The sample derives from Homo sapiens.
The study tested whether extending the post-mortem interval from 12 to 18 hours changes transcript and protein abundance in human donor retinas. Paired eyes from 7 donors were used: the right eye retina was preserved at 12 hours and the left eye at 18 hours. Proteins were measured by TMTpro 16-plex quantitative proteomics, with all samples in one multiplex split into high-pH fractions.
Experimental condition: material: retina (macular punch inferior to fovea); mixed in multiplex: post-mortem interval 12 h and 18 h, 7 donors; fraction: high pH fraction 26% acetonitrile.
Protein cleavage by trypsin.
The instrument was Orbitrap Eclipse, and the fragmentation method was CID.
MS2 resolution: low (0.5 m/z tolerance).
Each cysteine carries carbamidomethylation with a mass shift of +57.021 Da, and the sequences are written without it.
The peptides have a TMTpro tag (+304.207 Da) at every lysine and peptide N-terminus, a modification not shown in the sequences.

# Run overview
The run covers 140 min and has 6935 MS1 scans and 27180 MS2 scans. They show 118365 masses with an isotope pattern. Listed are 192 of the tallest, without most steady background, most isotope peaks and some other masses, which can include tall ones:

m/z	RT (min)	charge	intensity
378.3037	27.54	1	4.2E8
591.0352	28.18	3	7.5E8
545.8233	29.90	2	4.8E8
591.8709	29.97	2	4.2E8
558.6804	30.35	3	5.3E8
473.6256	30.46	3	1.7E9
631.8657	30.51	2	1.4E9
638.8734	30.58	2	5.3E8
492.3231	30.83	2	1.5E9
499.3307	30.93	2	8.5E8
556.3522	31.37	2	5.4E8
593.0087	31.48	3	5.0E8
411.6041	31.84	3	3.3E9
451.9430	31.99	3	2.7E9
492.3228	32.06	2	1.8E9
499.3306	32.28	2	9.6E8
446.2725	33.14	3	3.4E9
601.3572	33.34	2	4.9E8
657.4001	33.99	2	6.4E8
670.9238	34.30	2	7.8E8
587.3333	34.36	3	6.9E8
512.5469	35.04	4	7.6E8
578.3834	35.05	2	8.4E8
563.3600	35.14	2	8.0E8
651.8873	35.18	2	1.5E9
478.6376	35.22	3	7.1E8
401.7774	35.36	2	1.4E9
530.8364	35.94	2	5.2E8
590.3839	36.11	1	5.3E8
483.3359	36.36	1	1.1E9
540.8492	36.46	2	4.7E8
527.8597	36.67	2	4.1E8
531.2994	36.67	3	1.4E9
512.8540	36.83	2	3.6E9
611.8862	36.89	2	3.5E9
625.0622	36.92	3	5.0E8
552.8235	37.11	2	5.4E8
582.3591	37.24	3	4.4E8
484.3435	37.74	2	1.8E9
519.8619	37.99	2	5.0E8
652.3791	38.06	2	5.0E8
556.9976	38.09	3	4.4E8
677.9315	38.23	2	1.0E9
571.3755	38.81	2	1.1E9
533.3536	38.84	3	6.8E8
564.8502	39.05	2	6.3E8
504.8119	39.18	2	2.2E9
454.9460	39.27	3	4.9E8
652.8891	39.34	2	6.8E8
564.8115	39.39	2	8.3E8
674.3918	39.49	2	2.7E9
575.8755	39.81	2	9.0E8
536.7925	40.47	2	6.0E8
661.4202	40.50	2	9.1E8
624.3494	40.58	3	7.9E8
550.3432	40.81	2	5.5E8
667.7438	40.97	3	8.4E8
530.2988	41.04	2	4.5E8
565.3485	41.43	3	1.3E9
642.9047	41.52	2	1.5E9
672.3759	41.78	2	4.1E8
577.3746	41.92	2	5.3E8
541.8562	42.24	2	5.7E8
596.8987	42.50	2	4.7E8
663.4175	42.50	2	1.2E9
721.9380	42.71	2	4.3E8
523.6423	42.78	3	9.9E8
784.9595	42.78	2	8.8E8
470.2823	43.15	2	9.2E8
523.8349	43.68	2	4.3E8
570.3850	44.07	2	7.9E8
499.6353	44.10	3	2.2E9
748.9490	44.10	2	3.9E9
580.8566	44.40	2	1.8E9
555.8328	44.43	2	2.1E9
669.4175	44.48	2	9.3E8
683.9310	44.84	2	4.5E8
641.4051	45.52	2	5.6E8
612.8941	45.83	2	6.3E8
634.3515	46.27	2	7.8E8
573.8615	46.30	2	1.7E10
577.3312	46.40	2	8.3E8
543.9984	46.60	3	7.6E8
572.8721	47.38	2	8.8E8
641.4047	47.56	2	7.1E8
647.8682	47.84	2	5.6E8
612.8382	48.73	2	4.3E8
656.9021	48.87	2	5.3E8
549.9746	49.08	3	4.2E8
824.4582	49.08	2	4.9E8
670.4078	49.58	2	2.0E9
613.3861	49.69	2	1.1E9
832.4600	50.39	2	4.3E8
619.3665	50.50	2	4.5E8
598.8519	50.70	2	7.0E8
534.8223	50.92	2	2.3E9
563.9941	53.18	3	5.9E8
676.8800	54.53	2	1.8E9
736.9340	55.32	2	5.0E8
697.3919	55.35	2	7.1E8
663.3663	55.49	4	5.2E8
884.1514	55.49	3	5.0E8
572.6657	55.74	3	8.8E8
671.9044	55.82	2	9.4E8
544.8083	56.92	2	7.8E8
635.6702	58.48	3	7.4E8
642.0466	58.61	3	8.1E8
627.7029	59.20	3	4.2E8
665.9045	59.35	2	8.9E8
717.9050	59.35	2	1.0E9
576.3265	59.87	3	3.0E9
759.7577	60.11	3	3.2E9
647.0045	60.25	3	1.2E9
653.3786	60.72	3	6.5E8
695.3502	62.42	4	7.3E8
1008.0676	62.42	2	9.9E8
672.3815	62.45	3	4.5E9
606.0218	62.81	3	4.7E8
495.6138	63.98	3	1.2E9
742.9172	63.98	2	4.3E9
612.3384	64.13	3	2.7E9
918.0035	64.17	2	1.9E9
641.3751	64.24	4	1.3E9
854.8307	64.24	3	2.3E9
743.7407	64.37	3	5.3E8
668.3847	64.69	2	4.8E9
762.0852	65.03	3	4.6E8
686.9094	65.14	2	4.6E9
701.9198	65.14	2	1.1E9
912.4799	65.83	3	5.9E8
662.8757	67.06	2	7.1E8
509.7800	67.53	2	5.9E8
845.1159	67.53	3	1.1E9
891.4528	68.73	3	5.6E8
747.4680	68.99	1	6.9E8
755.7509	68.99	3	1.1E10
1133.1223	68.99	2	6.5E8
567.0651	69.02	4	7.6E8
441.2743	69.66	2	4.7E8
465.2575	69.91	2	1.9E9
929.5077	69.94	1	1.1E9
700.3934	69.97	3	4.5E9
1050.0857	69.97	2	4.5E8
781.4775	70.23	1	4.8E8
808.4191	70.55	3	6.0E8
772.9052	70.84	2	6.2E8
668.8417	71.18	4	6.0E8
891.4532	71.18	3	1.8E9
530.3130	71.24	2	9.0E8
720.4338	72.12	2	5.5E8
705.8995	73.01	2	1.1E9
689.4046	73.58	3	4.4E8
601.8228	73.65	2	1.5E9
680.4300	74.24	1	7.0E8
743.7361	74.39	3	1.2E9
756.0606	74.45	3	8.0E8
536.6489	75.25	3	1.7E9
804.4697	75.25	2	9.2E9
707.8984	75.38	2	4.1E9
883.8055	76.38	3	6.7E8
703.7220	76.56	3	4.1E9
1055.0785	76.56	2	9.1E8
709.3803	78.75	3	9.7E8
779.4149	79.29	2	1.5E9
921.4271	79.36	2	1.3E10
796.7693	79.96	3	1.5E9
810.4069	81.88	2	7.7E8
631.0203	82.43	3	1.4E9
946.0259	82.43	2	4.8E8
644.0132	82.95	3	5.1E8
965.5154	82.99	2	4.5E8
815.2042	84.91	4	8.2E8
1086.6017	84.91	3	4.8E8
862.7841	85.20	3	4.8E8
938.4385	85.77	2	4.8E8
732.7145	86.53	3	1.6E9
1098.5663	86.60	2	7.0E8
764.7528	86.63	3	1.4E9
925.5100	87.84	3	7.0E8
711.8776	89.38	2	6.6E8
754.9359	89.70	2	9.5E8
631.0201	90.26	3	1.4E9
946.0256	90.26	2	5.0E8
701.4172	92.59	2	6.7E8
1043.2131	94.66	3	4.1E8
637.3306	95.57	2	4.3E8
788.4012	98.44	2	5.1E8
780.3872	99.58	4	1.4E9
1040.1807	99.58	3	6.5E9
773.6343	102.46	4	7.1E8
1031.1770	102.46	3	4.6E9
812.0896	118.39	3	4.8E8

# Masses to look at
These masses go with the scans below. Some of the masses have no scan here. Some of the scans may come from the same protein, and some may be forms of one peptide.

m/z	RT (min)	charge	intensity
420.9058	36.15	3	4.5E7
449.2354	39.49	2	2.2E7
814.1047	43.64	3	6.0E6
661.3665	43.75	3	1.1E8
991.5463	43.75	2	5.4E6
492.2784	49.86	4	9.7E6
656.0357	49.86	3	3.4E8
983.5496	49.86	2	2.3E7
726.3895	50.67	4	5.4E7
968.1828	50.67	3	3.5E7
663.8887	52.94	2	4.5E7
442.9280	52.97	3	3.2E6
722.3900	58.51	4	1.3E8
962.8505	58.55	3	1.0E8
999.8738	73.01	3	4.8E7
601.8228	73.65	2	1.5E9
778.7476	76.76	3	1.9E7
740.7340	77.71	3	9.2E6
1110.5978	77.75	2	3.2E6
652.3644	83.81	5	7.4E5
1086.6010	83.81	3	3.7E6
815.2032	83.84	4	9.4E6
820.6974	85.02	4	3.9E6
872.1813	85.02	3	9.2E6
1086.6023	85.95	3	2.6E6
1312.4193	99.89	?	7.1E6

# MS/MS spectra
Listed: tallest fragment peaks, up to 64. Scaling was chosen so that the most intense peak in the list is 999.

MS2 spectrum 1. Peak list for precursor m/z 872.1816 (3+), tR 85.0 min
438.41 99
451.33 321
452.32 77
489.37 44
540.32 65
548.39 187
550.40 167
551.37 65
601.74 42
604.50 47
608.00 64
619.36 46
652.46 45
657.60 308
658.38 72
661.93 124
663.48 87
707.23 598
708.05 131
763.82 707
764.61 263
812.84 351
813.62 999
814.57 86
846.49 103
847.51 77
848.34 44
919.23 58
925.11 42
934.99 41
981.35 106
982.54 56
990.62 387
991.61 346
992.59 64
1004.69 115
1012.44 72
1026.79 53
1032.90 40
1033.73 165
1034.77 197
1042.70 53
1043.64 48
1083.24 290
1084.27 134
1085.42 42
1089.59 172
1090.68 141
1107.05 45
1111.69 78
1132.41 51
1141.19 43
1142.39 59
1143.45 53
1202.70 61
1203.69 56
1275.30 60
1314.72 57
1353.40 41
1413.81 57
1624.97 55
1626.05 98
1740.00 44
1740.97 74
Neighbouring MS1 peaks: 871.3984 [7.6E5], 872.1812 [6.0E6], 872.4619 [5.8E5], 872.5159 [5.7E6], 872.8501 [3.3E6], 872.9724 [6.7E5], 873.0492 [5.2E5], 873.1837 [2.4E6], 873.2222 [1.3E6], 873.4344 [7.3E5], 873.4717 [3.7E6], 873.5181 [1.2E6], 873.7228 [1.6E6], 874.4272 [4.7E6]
Sequence: VSQVQPVDGVVLVDPDLVK, probability 90%
Protein: S-arrestin (SAG, P10523)
Explained peaks: 438.41 is y5^2; 451.33 is y1; 452.32 is y1 M+1; 550.40 is y2; 551.37 is y2 M+1; 608.00 is b9^2; 619.36 is b3; 657.60 is b10^2; 663.48 is y3; 707.23 is b11^2; 763.82 is b12^2; 812.84 is b13^2; 846.49 is b5; 919.23 is b15^2; 990.62 is y6; 1042.70 is b7; 1089.59 is y7; 1090.68 is y7 M+1; 1202.70 is y8; 1203.69 is y8 M+1; 1624.97 is b13; 1740.00 is b14

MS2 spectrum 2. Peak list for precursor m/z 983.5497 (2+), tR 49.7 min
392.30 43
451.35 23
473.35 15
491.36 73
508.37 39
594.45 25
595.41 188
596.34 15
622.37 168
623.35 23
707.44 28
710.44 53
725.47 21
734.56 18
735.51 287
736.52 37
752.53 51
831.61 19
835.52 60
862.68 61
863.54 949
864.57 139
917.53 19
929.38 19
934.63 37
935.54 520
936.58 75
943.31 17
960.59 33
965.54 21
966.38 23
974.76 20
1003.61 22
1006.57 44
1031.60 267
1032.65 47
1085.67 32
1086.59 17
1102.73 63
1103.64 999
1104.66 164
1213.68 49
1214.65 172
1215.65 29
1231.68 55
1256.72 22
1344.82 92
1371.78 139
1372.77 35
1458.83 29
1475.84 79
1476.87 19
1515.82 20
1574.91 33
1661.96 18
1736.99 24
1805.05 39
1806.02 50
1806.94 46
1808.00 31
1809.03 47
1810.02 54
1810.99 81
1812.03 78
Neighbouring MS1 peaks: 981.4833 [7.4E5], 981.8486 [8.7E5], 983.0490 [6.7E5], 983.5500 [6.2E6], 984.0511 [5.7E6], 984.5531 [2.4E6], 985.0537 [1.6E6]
Sequence: SVMLQPAPQDSGK, probability 99%
Protein: S-arrestin (SAG, P10523)
Explained peaks: 392.30 is b1; 451.35 is y1; 473.35 is b2-18; 508.37 is y2; 594.45 is a3; 595.41 is y3; 596.34 is y3 M+1; 622.37 is b3; 623.35 is b3 M+1; 707.44 is a4; 710.44 is y4; 735.51 is b4; 736.52 is b4 M+1; 835.52 is a5; 863.54 is b5; 864.57 is b5 M+1; 917.53 is y6-18; 935.54 is y6; 936.58 is y6 M+1; 960.59 is b6; 1003.61 is a7; 1006.57 is y7; 1031.60 is b7; 1032.65 is b7 M+1; 1085.67 is y8-18; 1103.64 is y8; 1104.66 is y8 M+1; 1213.68 is y9-18; 1214.65 is y9-17; 1215.65 is y9-17 M+1; 1231.68 is y9; 1256.72 is b9; 1344.82 is y10; 1371.78 is b10; 1372.77 is b10 M+1; 1475.84 is y11; 1476.87 is y11 M+1; 1515.82 is b12; 1574.91 is y12

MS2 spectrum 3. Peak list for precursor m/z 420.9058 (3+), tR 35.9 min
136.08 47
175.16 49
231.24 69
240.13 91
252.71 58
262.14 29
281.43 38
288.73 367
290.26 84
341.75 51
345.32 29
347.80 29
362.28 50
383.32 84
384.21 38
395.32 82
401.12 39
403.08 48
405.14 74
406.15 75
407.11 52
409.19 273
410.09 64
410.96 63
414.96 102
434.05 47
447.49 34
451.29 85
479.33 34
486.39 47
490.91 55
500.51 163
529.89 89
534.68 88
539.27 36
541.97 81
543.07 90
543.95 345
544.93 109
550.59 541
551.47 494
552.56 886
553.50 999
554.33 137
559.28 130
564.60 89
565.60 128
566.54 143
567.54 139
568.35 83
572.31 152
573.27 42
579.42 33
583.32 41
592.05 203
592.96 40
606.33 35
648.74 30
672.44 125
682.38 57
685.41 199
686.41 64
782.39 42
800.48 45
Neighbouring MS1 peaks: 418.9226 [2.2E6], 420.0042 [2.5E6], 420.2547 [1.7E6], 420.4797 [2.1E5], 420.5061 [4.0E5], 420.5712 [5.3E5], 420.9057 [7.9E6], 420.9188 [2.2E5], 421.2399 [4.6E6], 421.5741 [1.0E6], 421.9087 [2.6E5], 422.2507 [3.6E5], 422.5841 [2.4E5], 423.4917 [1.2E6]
Sequence: RDLYFSR, probability 99%
Protein: S-arrestin (SAG, P10523)
Explained peaks: 136.08 is immonium Y; 175.16 is y1; 262.14 is y2; 288.73 is b2^2; 409.19 is y3; 410.09 is y3 M+1; 414.96 is precursor-18^3; 500.51 is b5^2; 543.95 is b6^2; 559.28 is b2-17; 572.31 is y4; 573.27 is y4 M+1; 672.44 is b3-17; 685.41 is y5; 686.41 is y5 M+1; 800.48 is y6

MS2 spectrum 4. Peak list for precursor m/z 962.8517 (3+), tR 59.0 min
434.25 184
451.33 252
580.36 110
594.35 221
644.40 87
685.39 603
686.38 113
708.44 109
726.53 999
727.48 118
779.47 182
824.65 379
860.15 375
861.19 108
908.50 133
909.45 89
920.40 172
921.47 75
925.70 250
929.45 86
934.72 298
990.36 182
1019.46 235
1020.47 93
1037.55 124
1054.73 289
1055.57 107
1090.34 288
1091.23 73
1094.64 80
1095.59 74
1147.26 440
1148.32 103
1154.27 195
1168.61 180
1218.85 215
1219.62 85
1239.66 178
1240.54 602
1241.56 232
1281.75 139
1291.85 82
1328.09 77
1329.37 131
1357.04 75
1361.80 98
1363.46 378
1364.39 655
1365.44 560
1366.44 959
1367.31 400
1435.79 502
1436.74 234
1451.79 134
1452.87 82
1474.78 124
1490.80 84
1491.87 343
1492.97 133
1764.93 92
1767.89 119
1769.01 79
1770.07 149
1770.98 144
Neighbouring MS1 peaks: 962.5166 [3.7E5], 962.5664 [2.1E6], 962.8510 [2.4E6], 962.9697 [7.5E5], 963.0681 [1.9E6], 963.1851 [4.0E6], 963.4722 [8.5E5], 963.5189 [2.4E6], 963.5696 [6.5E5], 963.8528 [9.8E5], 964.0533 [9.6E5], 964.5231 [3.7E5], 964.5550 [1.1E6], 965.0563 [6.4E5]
Sequence: SSDYYVKPVAMEEAQEK, probability 99%
Protein: S-arrestin (SAG, P10523)
Explained peaks: 434.25 is y1-17; 451.33 is y1; 580.36 is y2; 594.35 is b3; 708.44 is y3; 726.53 is b7^2; 779.47 is y4; 824.65 is b9^2; 860.15 is b10^2; 908.50 is y5; 909.45 is y5 M+1; 920.40 is b5; 921.47 is b5 M+1; 925.70 is b11^2 or y11-18^2; 934.72 is y11^2; 990.36 is b12^2; 1019.46 is b6; 1020.47 is b6 M+1; 1037.55 is y6; 1054.73 is b13^2; 1090.34 is b14^2; 1147.26 is y14^2; 1154.27 is b15^2; 1168.61 is y7; 1218.85 is b16^2; 1239.66 is y8; 1435.79 is y10; 1436.74 is y10 M+1; 1451.79 is b7; 1452.87 is b7 M+1

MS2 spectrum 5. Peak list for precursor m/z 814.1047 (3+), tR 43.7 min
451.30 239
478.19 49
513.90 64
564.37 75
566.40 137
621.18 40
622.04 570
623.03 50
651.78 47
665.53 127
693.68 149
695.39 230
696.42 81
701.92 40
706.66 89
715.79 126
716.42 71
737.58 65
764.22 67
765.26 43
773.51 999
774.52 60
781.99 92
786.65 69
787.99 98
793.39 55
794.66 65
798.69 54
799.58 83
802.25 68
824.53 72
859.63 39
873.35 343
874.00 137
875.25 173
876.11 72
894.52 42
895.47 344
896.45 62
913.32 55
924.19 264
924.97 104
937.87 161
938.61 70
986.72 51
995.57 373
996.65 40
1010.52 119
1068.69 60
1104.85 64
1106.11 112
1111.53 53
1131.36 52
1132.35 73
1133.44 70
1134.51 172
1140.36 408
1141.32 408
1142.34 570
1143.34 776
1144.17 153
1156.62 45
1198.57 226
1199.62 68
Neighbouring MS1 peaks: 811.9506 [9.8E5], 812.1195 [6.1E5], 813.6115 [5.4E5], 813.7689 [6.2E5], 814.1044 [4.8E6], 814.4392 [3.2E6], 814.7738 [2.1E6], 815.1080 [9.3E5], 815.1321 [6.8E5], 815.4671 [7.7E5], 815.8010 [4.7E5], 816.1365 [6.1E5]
Sequence: KAFATDSTDAEEDK, probability 99%
Protein: S-arrestin (SAG, P10523)
Explained peaks: 451.30 is y1; 513.90 is b4^2; 564.37 is b5^2; 566.40 is y2; 622.04 is b6^2; 665.53 is b7^2; 695.39 is y3; 696.42 is y3 M+1; 715.79 is b8^2; 737.58 is b1; 773.51 is b9^2; 824.53 is y4; 873.35 is b11^2; 895.47 is y5; 896.45 is y5 M+1; 937.87 is b12^2; 995.57 is b13^2; 1010.52 is y6; 1111.53 is y7; 1198.57 is y8; 1199.62 is y8 M+1

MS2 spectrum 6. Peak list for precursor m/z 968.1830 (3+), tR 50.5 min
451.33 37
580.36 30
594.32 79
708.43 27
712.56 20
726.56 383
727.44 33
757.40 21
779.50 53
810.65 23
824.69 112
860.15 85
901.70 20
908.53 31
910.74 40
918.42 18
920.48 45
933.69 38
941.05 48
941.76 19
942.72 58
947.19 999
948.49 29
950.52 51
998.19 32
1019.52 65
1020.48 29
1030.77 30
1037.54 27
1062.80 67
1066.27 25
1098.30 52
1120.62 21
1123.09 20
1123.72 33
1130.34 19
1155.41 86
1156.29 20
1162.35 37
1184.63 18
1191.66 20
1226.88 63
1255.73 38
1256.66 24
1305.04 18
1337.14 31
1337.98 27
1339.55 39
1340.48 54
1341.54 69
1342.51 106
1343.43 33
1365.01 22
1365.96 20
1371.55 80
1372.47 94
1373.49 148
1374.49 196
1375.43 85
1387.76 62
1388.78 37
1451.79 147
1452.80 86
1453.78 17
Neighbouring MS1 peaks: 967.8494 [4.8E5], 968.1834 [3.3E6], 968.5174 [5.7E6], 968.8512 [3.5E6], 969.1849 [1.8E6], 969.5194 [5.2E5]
Compared with scan 4, this peptide measures about 15.99 Da heavier. Shared peaks include scan 4's b5, b9^2, b10^2, y2, y3, y4, y5 and y6. Shifted by that mass, divided by the ion's charge: that scan's b12^2 to 998.19, b13^2 to 1062.80, b14^2 to 1098.30, b15^2 to 1162.35, y7 to 1184.63.
Sequence: SSDYYVKPVAM(ox)EEAQEK, probability 99%
Protein: S-arrestin (SAG, P10523)
Explained peaks: 580.36 is y2; 594.32 is b3; 708.43 is y3; 726.56 is y10^2 or b7^2; 757.40 is b4; 779.50 is y4; 824.69 is b9^2; 860.15 is b10^2; 908.53 is y5; 920.48 is b5; 942.72 is y11^2; 998.19 is b12^2; 1037.54 is y6; 1062.80 is b13^2; 1098.30 is b14^2; 1155.41 is y14^2; 1162.35 is b15^2; 1184.63 is y7; 1255.73 is y8; 1256.66 is y8 M+1; 1451.79 is y10 or b7

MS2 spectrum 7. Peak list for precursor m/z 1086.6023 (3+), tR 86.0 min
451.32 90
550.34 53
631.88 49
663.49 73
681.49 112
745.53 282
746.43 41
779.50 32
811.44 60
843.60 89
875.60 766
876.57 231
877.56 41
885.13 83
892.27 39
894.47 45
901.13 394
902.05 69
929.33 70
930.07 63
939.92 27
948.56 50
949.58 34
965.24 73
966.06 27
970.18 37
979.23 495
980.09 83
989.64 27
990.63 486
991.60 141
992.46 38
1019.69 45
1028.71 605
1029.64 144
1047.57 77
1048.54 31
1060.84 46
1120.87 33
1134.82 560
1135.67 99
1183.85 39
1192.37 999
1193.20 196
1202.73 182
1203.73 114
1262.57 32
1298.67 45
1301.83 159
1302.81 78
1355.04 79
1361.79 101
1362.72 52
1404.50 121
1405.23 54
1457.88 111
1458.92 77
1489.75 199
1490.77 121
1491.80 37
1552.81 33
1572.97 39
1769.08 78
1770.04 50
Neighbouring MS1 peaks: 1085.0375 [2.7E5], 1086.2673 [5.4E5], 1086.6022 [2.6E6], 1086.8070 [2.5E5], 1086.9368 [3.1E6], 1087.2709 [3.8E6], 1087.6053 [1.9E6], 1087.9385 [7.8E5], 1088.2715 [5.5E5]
Compared with scan 1, the neutral mass is about 643.26 Da heavier. Shared peaks include scan 1's y1, y2, y3, y6 and y8. Shifted by that mass, divided by the ion's charge: that scan's b3 to 1262.57 (b8 here), b5 to 1489.75 (b10 here), b10^2 to 979.23 (b15^2 here), b11^2 to 1028.71 (b16^2 here), b13^2 to 1134.82 (b18^2 here).
Sequence: DYIDHVSQVQPVDGVVLVDPDLVK, probability 99%
Protein: S-arrestin (SAG, P10523)
Explained peaks: 451.32 is y1; 550.34 is y2; 631.88 is b8^2; 663.49 is y3; 681.49 is b9^2; 745.53 is b10^2; 811.44 is b4; 843.60 is b12^2; 875.60 is y5; 876.57 is y5 M+1; 885.13 is y14^2; 901.13 is b13^2; 948.56 is b5; 949.58 is b5 M+1; 970.18 is b15-18^2; 979.23 is b15^2; 989.64 is y16-18^2; 990.63 is y6; 991.60 is y6 M+1; 1028.71 is b16^2; 1047.57 is b6; 1048.54 is b6 M+1; 1134.82 is b18^2; 1192.37 is b19^2; 1202.73 is y8; 1203.73 is y8 M+1; 1262.57 is b8; 1301.83 is y9; 1302.81 is y9 M+1; 1361.79 is b9; 1362.72 is b9 M+1; 1404.50 is b23^2; 1457.88 is y11; 1458.92 is y11 M+1; 1489.75 is b10; 1490.77 is b10 M+1; 1572.97 is y12; 1769.08 is y14; 1770.04 is y14 M+1

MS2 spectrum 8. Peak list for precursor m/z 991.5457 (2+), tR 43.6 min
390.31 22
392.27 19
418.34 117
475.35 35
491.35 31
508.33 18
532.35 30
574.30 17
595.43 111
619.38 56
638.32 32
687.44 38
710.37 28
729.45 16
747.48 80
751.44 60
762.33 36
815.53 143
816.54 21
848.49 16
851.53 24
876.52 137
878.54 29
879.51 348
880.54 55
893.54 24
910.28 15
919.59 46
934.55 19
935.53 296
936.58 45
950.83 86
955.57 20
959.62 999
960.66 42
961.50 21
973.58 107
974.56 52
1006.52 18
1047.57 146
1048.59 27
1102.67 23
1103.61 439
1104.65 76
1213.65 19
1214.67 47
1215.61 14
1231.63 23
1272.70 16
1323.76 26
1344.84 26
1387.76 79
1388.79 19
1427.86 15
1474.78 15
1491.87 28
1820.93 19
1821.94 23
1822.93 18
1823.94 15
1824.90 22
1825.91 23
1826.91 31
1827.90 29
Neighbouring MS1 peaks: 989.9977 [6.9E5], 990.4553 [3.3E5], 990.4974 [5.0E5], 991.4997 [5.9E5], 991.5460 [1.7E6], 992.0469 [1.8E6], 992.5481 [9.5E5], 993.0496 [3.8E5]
Compared with scan 2, this peptide measures about 15.99 Da heavier. Recurring here: that scan's b1, y2, y3, y4, y6, y8, y9 and y10. Moved by the same mass: that scan's b3 to 638.32, b4 to 751.44, b5 to 879.51, b7 to 1047.57, b9 to 1272.70.
Sequence: SVM(ox)LQPAPQDSGK, probability 99%
Protein: S-arrestin (SAG, P10523)
Explained peaks: 392.27 is b1; 508.33 is y2; 595.43 is y3; 638.32 is b3; 710.37 is y4; 751.44 is b4; 851.53 is a5; 879.51 is b5; 880.54 is b5 M+1; 935.53 is y6; 936.58 is y6 M+1; 959.62 is b6-17; 960.66 is b6-17 M+1; 1047.57 is b7; 1048.59 is b7 M+1; 1103.61 is y8; 1104.65 is y8 M+1; 1213.65 is y9-18; 1214.67 is y9-17; 1215.61 is y9-17 M+1; 1231.63 is y9; 1272.70 is b9; 1344.84 is y10; 1387.76 is b10; 1388.79 is b10 M+1; 1491.87 is y11

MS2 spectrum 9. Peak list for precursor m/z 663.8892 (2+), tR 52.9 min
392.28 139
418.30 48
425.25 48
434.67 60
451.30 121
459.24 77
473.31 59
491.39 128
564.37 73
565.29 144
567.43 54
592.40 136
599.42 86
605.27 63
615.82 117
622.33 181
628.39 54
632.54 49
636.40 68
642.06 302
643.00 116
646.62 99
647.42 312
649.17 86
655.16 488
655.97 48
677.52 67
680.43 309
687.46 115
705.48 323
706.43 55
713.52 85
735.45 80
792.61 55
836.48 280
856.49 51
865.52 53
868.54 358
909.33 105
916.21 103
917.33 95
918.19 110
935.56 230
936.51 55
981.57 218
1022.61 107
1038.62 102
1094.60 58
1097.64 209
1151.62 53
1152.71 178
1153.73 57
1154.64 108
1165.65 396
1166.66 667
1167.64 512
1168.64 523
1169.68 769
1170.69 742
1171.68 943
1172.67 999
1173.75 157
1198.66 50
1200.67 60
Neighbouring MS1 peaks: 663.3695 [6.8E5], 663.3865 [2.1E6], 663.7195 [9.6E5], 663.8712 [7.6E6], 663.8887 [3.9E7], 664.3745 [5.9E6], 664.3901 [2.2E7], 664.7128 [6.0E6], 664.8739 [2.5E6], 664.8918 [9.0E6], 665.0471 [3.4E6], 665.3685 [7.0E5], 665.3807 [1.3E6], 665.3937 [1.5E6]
Sequence: SVTIYLGNR, probability 99%
Protein: S-arrestin (SAG, P10523)
Explained peaks: 392.28 is b1; 473.31 is b2-18; 491.39 is b2; 564.37 is a3; 592.40 is b3; 605.27 is y5-17; 622.33 is y5; 655.16 is precursor-18^2; 677.52 is a4; 687.46 is b4-18; 705.48 is b4; 706.43 is b4 M+1; 735.45 is y6; 836.48 is y7; 868.54 is b5; 935.56 is y8; 936.51 is y8 M+1; 981.57 is b6; 1038.62 is b7; 1152.71 is b8; 1153.73 is b8 M+1

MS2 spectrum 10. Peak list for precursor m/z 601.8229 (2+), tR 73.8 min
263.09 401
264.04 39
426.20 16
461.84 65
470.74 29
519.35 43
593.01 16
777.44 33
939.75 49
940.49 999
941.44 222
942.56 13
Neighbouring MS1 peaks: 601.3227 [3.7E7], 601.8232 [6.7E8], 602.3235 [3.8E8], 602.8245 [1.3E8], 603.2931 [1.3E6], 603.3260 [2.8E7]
Sequence: LGSNTYPF, probability 80%
Protein: S-arrestin (SAG, P10523), if the peptide is right
Explained peaks: 263.09 is y2; 426.20 is y3; 777.44 is b5; 940.49 is b6; 941.44 is b6 M+1

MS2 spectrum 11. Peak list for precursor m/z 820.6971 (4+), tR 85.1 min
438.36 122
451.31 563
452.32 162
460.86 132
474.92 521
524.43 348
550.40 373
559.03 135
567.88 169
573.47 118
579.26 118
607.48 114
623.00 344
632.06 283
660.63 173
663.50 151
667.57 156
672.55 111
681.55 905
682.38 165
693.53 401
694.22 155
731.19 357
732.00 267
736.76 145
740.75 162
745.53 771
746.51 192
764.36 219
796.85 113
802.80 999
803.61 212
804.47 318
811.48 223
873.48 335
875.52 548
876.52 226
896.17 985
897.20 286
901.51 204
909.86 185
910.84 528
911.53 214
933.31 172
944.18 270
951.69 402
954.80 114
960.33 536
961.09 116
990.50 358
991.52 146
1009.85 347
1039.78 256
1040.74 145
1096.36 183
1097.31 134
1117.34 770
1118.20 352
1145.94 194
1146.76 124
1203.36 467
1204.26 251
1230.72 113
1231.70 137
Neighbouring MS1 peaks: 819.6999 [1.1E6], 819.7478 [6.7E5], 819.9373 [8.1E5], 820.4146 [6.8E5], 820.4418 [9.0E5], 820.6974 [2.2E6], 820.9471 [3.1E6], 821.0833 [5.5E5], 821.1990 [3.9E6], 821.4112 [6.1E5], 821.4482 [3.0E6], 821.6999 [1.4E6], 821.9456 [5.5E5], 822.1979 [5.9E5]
Against scan 7, the neutral mass is about 21.97 Da heavier. The peaks in common include that scan's b8^2, b9^2, b10^2, y1, y2, y3, y5 and y6. Moved by the same mass, divided by the ion's charge: that scan's b16^2 to 1039.78, b18^2 to 1145.94, b19^2 to 1203.36, y14^2 to 896.17.
Sequence: DYIDHVSQVQPVDGVVLVDPDLVK + a sodium ion in place of a proton (+21.982 Da) (site open), probability 90%
Protein: S-arrestin (SAG, P10523)
Explained peaks: 438.36 is y5^2; 451.31 is y1; 452.32 is y1 M+1; 474.92 is b5^2; 524.43 is b6^2; 550.40 is y2; 567.88 is b7^2; 632.06 is b8^2; 663.50 is y3; 681.55 is b9^2; 745.53 is b10^2; 811.48 is b4; 875.52 is y5; 876.52 is y5 M+1; 896.17 is y14^2; 960.33 is y15^2; 990.50 is y6; 991.52 is y6 M+1; 1009.85 is y16^2; 1039.78 is b16^2; 1096.36 is b17^2; 1117.34 is y18^2; 1145.94 is b18^2; 1203.36 is b19^2

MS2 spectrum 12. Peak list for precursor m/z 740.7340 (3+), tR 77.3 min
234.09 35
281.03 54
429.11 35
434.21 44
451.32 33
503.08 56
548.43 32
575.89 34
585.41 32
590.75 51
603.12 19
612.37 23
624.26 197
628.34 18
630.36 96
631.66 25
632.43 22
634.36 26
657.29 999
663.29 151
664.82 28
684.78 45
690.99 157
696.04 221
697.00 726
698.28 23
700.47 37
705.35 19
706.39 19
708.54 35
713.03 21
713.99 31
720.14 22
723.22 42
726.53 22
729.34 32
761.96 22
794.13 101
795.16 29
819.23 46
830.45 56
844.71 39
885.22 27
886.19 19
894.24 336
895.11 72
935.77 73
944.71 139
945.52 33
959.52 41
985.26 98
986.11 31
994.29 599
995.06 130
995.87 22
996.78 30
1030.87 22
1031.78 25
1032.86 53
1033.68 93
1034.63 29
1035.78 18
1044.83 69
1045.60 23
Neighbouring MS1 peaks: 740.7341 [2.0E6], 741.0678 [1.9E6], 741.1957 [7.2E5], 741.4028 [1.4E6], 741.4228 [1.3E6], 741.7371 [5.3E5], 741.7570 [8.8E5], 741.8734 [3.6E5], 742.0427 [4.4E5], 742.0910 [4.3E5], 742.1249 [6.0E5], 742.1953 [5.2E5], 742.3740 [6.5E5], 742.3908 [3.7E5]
Sequence: EIYFHGEPIPVTVTVTN, probability 99%
Protein: S-arrestin (SAG, P10523)
Explained peaks: 234.09 is y2; 630.36 is b8-18^2; 634.36 is y6; 696.04 is b9^2; 794.13 is b11^2; 830.45 is y8; 894.24 is y16^2 or b13^2; 944.71 is b14^2; 985.26 is b15-18^2; 994.29 is b15^2; 1033.68 is b6-18; 1034.63 is b6-18 M+1

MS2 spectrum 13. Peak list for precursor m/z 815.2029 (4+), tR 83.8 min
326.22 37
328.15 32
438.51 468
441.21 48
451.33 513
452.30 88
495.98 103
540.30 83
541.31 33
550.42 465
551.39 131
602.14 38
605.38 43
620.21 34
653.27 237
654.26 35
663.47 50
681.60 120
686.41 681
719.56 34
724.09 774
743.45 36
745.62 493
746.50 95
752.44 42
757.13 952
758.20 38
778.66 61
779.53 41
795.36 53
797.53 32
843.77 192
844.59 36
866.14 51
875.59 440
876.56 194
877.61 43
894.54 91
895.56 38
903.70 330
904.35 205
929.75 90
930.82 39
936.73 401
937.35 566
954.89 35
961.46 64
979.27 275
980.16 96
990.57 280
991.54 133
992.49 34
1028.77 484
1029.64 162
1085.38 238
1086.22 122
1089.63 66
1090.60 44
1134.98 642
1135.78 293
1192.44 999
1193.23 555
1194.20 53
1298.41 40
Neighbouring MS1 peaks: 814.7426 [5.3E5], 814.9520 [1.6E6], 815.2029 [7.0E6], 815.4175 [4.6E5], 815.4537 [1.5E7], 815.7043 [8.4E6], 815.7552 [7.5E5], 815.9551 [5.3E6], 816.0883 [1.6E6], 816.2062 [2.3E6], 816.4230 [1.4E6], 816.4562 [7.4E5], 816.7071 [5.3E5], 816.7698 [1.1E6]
The same neutral mass as scan 7, in a different charge state, but 2 min earlier. Recurring here: that scan's b16^2, b18^2, b19^2, y1, y2, y3, y5 and y6.
Sequence: DYIDHVSQVQPVDGVVLVDPDLVK, probability 99%
Protein: S-arrestin (SAG, P10523)
Explained peaks: 438.51 is y5^2; 451.33 is y1; 452.30 is y1 M+1; 495.98 is y6^2; 550.42 is y2; 551.39 is y2 M+1; 602.14 is y8^2; 663.47 is y3; 681.60 is b9^2; 745.62 is b10^2; 843.77 is b12^2; 875.59 is y5; 876.56 is y5 M+1; 929.75 is b14^2; 979.27 is b15^2; 990.57 is y6; 991.54 is y6 M+1; 1028.77 is b16^2; 1085.38 is b17^2; 1089.63 is y7; 1090.60 is y7 M+1; 1134.98 is b18^2; 1192.44 is b19^2; 1298.41 is b21^2

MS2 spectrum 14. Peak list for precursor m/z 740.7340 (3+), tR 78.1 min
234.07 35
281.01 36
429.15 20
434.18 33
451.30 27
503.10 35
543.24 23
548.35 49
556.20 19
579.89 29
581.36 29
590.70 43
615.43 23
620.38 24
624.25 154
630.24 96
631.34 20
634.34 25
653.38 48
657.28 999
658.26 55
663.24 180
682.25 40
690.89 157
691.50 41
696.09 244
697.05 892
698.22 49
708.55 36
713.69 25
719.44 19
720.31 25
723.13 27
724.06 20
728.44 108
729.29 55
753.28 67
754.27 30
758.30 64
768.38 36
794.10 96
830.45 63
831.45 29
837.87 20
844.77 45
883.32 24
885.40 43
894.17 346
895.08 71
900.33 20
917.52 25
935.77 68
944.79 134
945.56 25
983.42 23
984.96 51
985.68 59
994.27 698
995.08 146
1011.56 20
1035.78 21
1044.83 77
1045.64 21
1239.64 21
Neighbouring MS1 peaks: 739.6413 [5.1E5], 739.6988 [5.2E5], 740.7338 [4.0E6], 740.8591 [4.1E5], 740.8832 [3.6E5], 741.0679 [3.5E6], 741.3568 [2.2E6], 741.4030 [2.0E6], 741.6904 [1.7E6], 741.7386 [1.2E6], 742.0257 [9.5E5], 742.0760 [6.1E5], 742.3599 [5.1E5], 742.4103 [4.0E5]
Same precursor as scan 12. Recurring here: that scan's b9^2, b11^2, b14^2, b15^2, y2, y6 and y8.
Sequence: EIYFHGEPIPVTVTVTN, probability 99%
Protein: S-arrestin (SAG, P10523)
Explained peaks: 234.07 is y2; 630.24 is b8-18^2; 634.34 is y6; 696.09 is b9^2; 794.10 is b11^2; 830.45 is y8; 831.45 is y8 M+1; 894.17 is y16^2 or b13^2; 944.79 is b14^2; 994.27 is b15^2

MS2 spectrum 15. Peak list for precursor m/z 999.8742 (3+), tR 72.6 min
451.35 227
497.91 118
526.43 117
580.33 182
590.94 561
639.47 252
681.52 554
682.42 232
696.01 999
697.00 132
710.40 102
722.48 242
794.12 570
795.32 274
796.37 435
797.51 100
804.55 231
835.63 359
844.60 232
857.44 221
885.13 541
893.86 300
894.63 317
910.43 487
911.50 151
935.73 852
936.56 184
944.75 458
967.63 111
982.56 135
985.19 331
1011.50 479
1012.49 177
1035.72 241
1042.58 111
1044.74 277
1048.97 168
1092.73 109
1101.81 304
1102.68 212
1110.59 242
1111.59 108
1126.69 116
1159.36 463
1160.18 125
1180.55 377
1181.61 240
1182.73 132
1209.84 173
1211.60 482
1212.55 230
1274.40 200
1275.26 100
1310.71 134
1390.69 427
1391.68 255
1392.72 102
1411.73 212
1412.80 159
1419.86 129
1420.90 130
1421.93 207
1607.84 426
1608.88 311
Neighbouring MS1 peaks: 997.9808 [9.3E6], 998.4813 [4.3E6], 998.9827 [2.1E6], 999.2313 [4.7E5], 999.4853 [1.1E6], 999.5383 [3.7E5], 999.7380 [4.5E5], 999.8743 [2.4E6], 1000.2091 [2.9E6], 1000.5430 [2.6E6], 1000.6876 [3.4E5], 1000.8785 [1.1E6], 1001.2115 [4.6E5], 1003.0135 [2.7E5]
Relative to scan 12, this peptide measures about 777.42 Da heavier. The peaks in common include that scan's b9^2, b11^2 and b14^2. Shifted by that mass: scan 12's y2 to 1011.50 (y6 here), y6 to 1411.73 (y10 here), y8 to 1607.84 (y12 here).
Sequence: EIYFHGEPIPVTVTVTNN(deam)TEK, probability 80% or EIYFHGEPIPVTVTVTN(deam)NTEK, probability 20%
Too few site-determining ions to place the modification firmly.
Protein: S-arrestin (SAG, P10523)
Explained peaks for the leading candidate: 451.35 is y1; 497.91 is b5^2; 526.43 is b6^2; 580.33 is y2; 590.94 is b7^2; 639.47 is b8^2; 681.52 is y3; 696.01 is b9^2; 710.40 is b3; 794.12 is b11^2; 796.37 is y4; 797.51 is y4 M+1; 804.55 is y12^2; 835.63 is b12-18^2; 844.60 is b12^2; 857.44 is b4; 885.13 is b13-18^2; 893.86 is b13^2; 910.43 is y5; 911.50 is y5 M+1; 944.75 is b14^2; 985.19 is b15-18^2; 1011.50 is y6; 1012.49 is y6 M+1; 1035.72 is b16-18^2; 1044.74 is b16^2; 1092.73 is b17-18^2; 1101.81 is b17^2; 1110.59 is y7; 1111.59 is y7 M+1; 1159.36 is b18^2; 1180.55 is b7; 1181.61 is b7 M+1; 1209.84 is b19^2; 1211.60 is y8; 1212.55 is y8 M+1; 1274.40 is b20^2; 1310.71 is y9; 1390.69 is b9; 1391.68 is b9 M+1; 1411.73 is y10; 1412.80 is y10 M+1; 1607.84 is y12; 1608.88 is y12 M+1

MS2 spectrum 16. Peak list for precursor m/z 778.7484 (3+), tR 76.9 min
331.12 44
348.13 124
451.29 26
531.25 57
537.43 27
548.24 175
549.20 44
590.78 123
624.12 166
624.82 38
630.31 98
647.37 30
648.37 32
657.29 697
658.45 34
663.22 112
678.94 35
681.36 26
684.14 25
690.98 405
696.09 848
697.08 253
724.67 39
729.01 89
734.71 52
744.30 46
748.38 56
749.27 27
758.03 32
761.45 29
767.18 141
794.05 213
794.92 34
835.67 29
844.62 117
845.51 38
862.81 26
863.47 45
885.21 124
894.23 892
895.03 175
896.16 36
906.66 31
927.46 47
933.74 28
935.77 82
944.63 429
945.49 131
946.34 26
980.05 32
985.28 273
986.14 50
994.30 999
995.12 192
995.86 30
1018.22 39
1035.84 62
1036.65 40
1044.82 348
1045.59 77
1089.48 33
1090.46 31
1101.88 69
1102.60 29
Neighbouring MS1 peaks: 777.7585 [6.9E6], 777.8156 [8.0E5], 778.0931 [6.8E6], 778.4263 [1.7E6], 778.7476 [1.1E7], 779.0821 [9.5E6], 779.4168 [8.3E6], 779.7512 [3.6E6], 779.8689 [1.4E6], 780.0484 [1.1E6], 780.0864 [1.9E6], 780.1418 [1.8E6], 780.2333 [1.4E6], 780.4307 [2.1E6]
Compared with scan 12, the neutral mass is about 114.04 Da heavier. Recurring here: that scan's b9^2, b11^2 and b15^2. Shifted by that mass: scan 12's y2 to 348.13 (y3 here), y6 to 748.38 (y7 here).
Sequence: EIYFHGEPIPVTVTVTNN, probability 99%
Protein: S-arrestin (SAG, P10523)
Explained peaks: 331.12 is y3-17; 348.13 is y3; 531.25 is y5-17; 548.24 is y5; 549.20 is y5 M+1; 590.78 is b7^2; 630.31 is y6-17 or b8-18^2; 647.37 is y6; 696.09 is b9^2; 748.38 is y7; 749.27 is y7 M+1; 794.05 is b11^2; 844.62 is b12^2; 885.21 is b13-18^2; 894.23 is b13^2; 935.77 is b14-18^2; 944.63 is b14^2 or y9; 985.28 is b15-18^2; 994.30 is b15^2; 1044.82 is b16^2

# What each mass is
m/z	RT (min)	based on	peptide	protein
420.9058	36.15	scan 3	RDLYFSR	SAG
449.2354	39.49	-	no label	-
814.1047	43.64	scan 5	KAFATDSTDAEEDK	SAG
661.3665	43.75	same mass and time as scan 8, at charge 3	SVM(ox)LQPAPQDSGK	SAG
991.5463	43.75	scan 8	SVM(ox)LQPAPQDSGK	SAG
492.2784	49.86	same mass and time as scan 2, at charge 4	SVMLQPAPQDSGK	SAG
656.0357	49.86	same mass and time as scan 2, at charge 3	SVMLQPAPQDSGK	SAG
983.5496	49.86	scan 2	SVMLQPAPQDSGK	SAG
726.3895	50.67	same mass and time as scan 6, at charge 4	SSDYYVKPVAM(ox)EEAQEK	SAG
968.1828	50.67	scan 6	SSDYYVKPVAM(ox)EEAQEK	SAG
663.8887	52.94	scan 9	SVTIYLGNR	SAG
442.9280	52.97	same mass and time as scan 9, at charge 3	SVTIYLGNR	SAG
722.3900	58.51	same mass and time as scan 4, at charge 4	SSDYYVKPVAMEEAQEK	SAG
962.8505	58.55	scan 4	SSDYYVKPVAMEEAQEK	SAG
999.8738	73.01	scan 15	EIYFHGEPIPVTVTVTNN(deam)TEK (site uncertain)	SAG
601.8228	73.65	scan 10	LGSNTYPF (uncertain)	SAG, if the peptide is right
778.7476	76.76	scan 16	EIYFHGEPIPVTVTVTNN	SAG
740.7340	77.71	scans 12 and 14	EIYFHGEPIPVTVTVTN	SAG
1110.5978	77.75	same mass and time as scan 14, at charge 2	EIYFHGEPIPVTVTVTN	SAG
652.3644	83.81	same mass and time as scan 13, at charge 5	DYIDHVSQVQPVDGVVLVDPDLVK	SAG
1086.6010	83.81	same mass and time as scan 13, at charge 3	DYIDHVSQVQPVDGVVLVDPDLVK	SAG
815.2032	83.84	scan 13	DYIDHVSQVQPVDGVVLVDPDLVK	SAG
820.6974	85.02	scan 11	DYIDHVSQVQPVDGVVLVDPDLVK with a sodium ion in place of a proton (+21.982 Da) (unlocalised)	SAG
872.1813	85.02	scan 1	VSQVQPVDGVVLVDPDLVK	SAG
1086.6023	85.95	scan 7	DYIDHVSQVQPVDGVVLVDPDLVK	SAG
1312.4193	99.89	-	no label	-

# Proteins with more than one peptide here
- Scans 1, 2, 3, 4, 5, 6, 7, 8, 9, 11, 12, 13, 14, 15 and 16: 10 peptides of S-arrestin (SAG, P10523). These scans cover residues 25-57, 85-91, 133-145, 154-167, 216-236 and 255-271 of its 405 residues. Scan 10 may belong here too.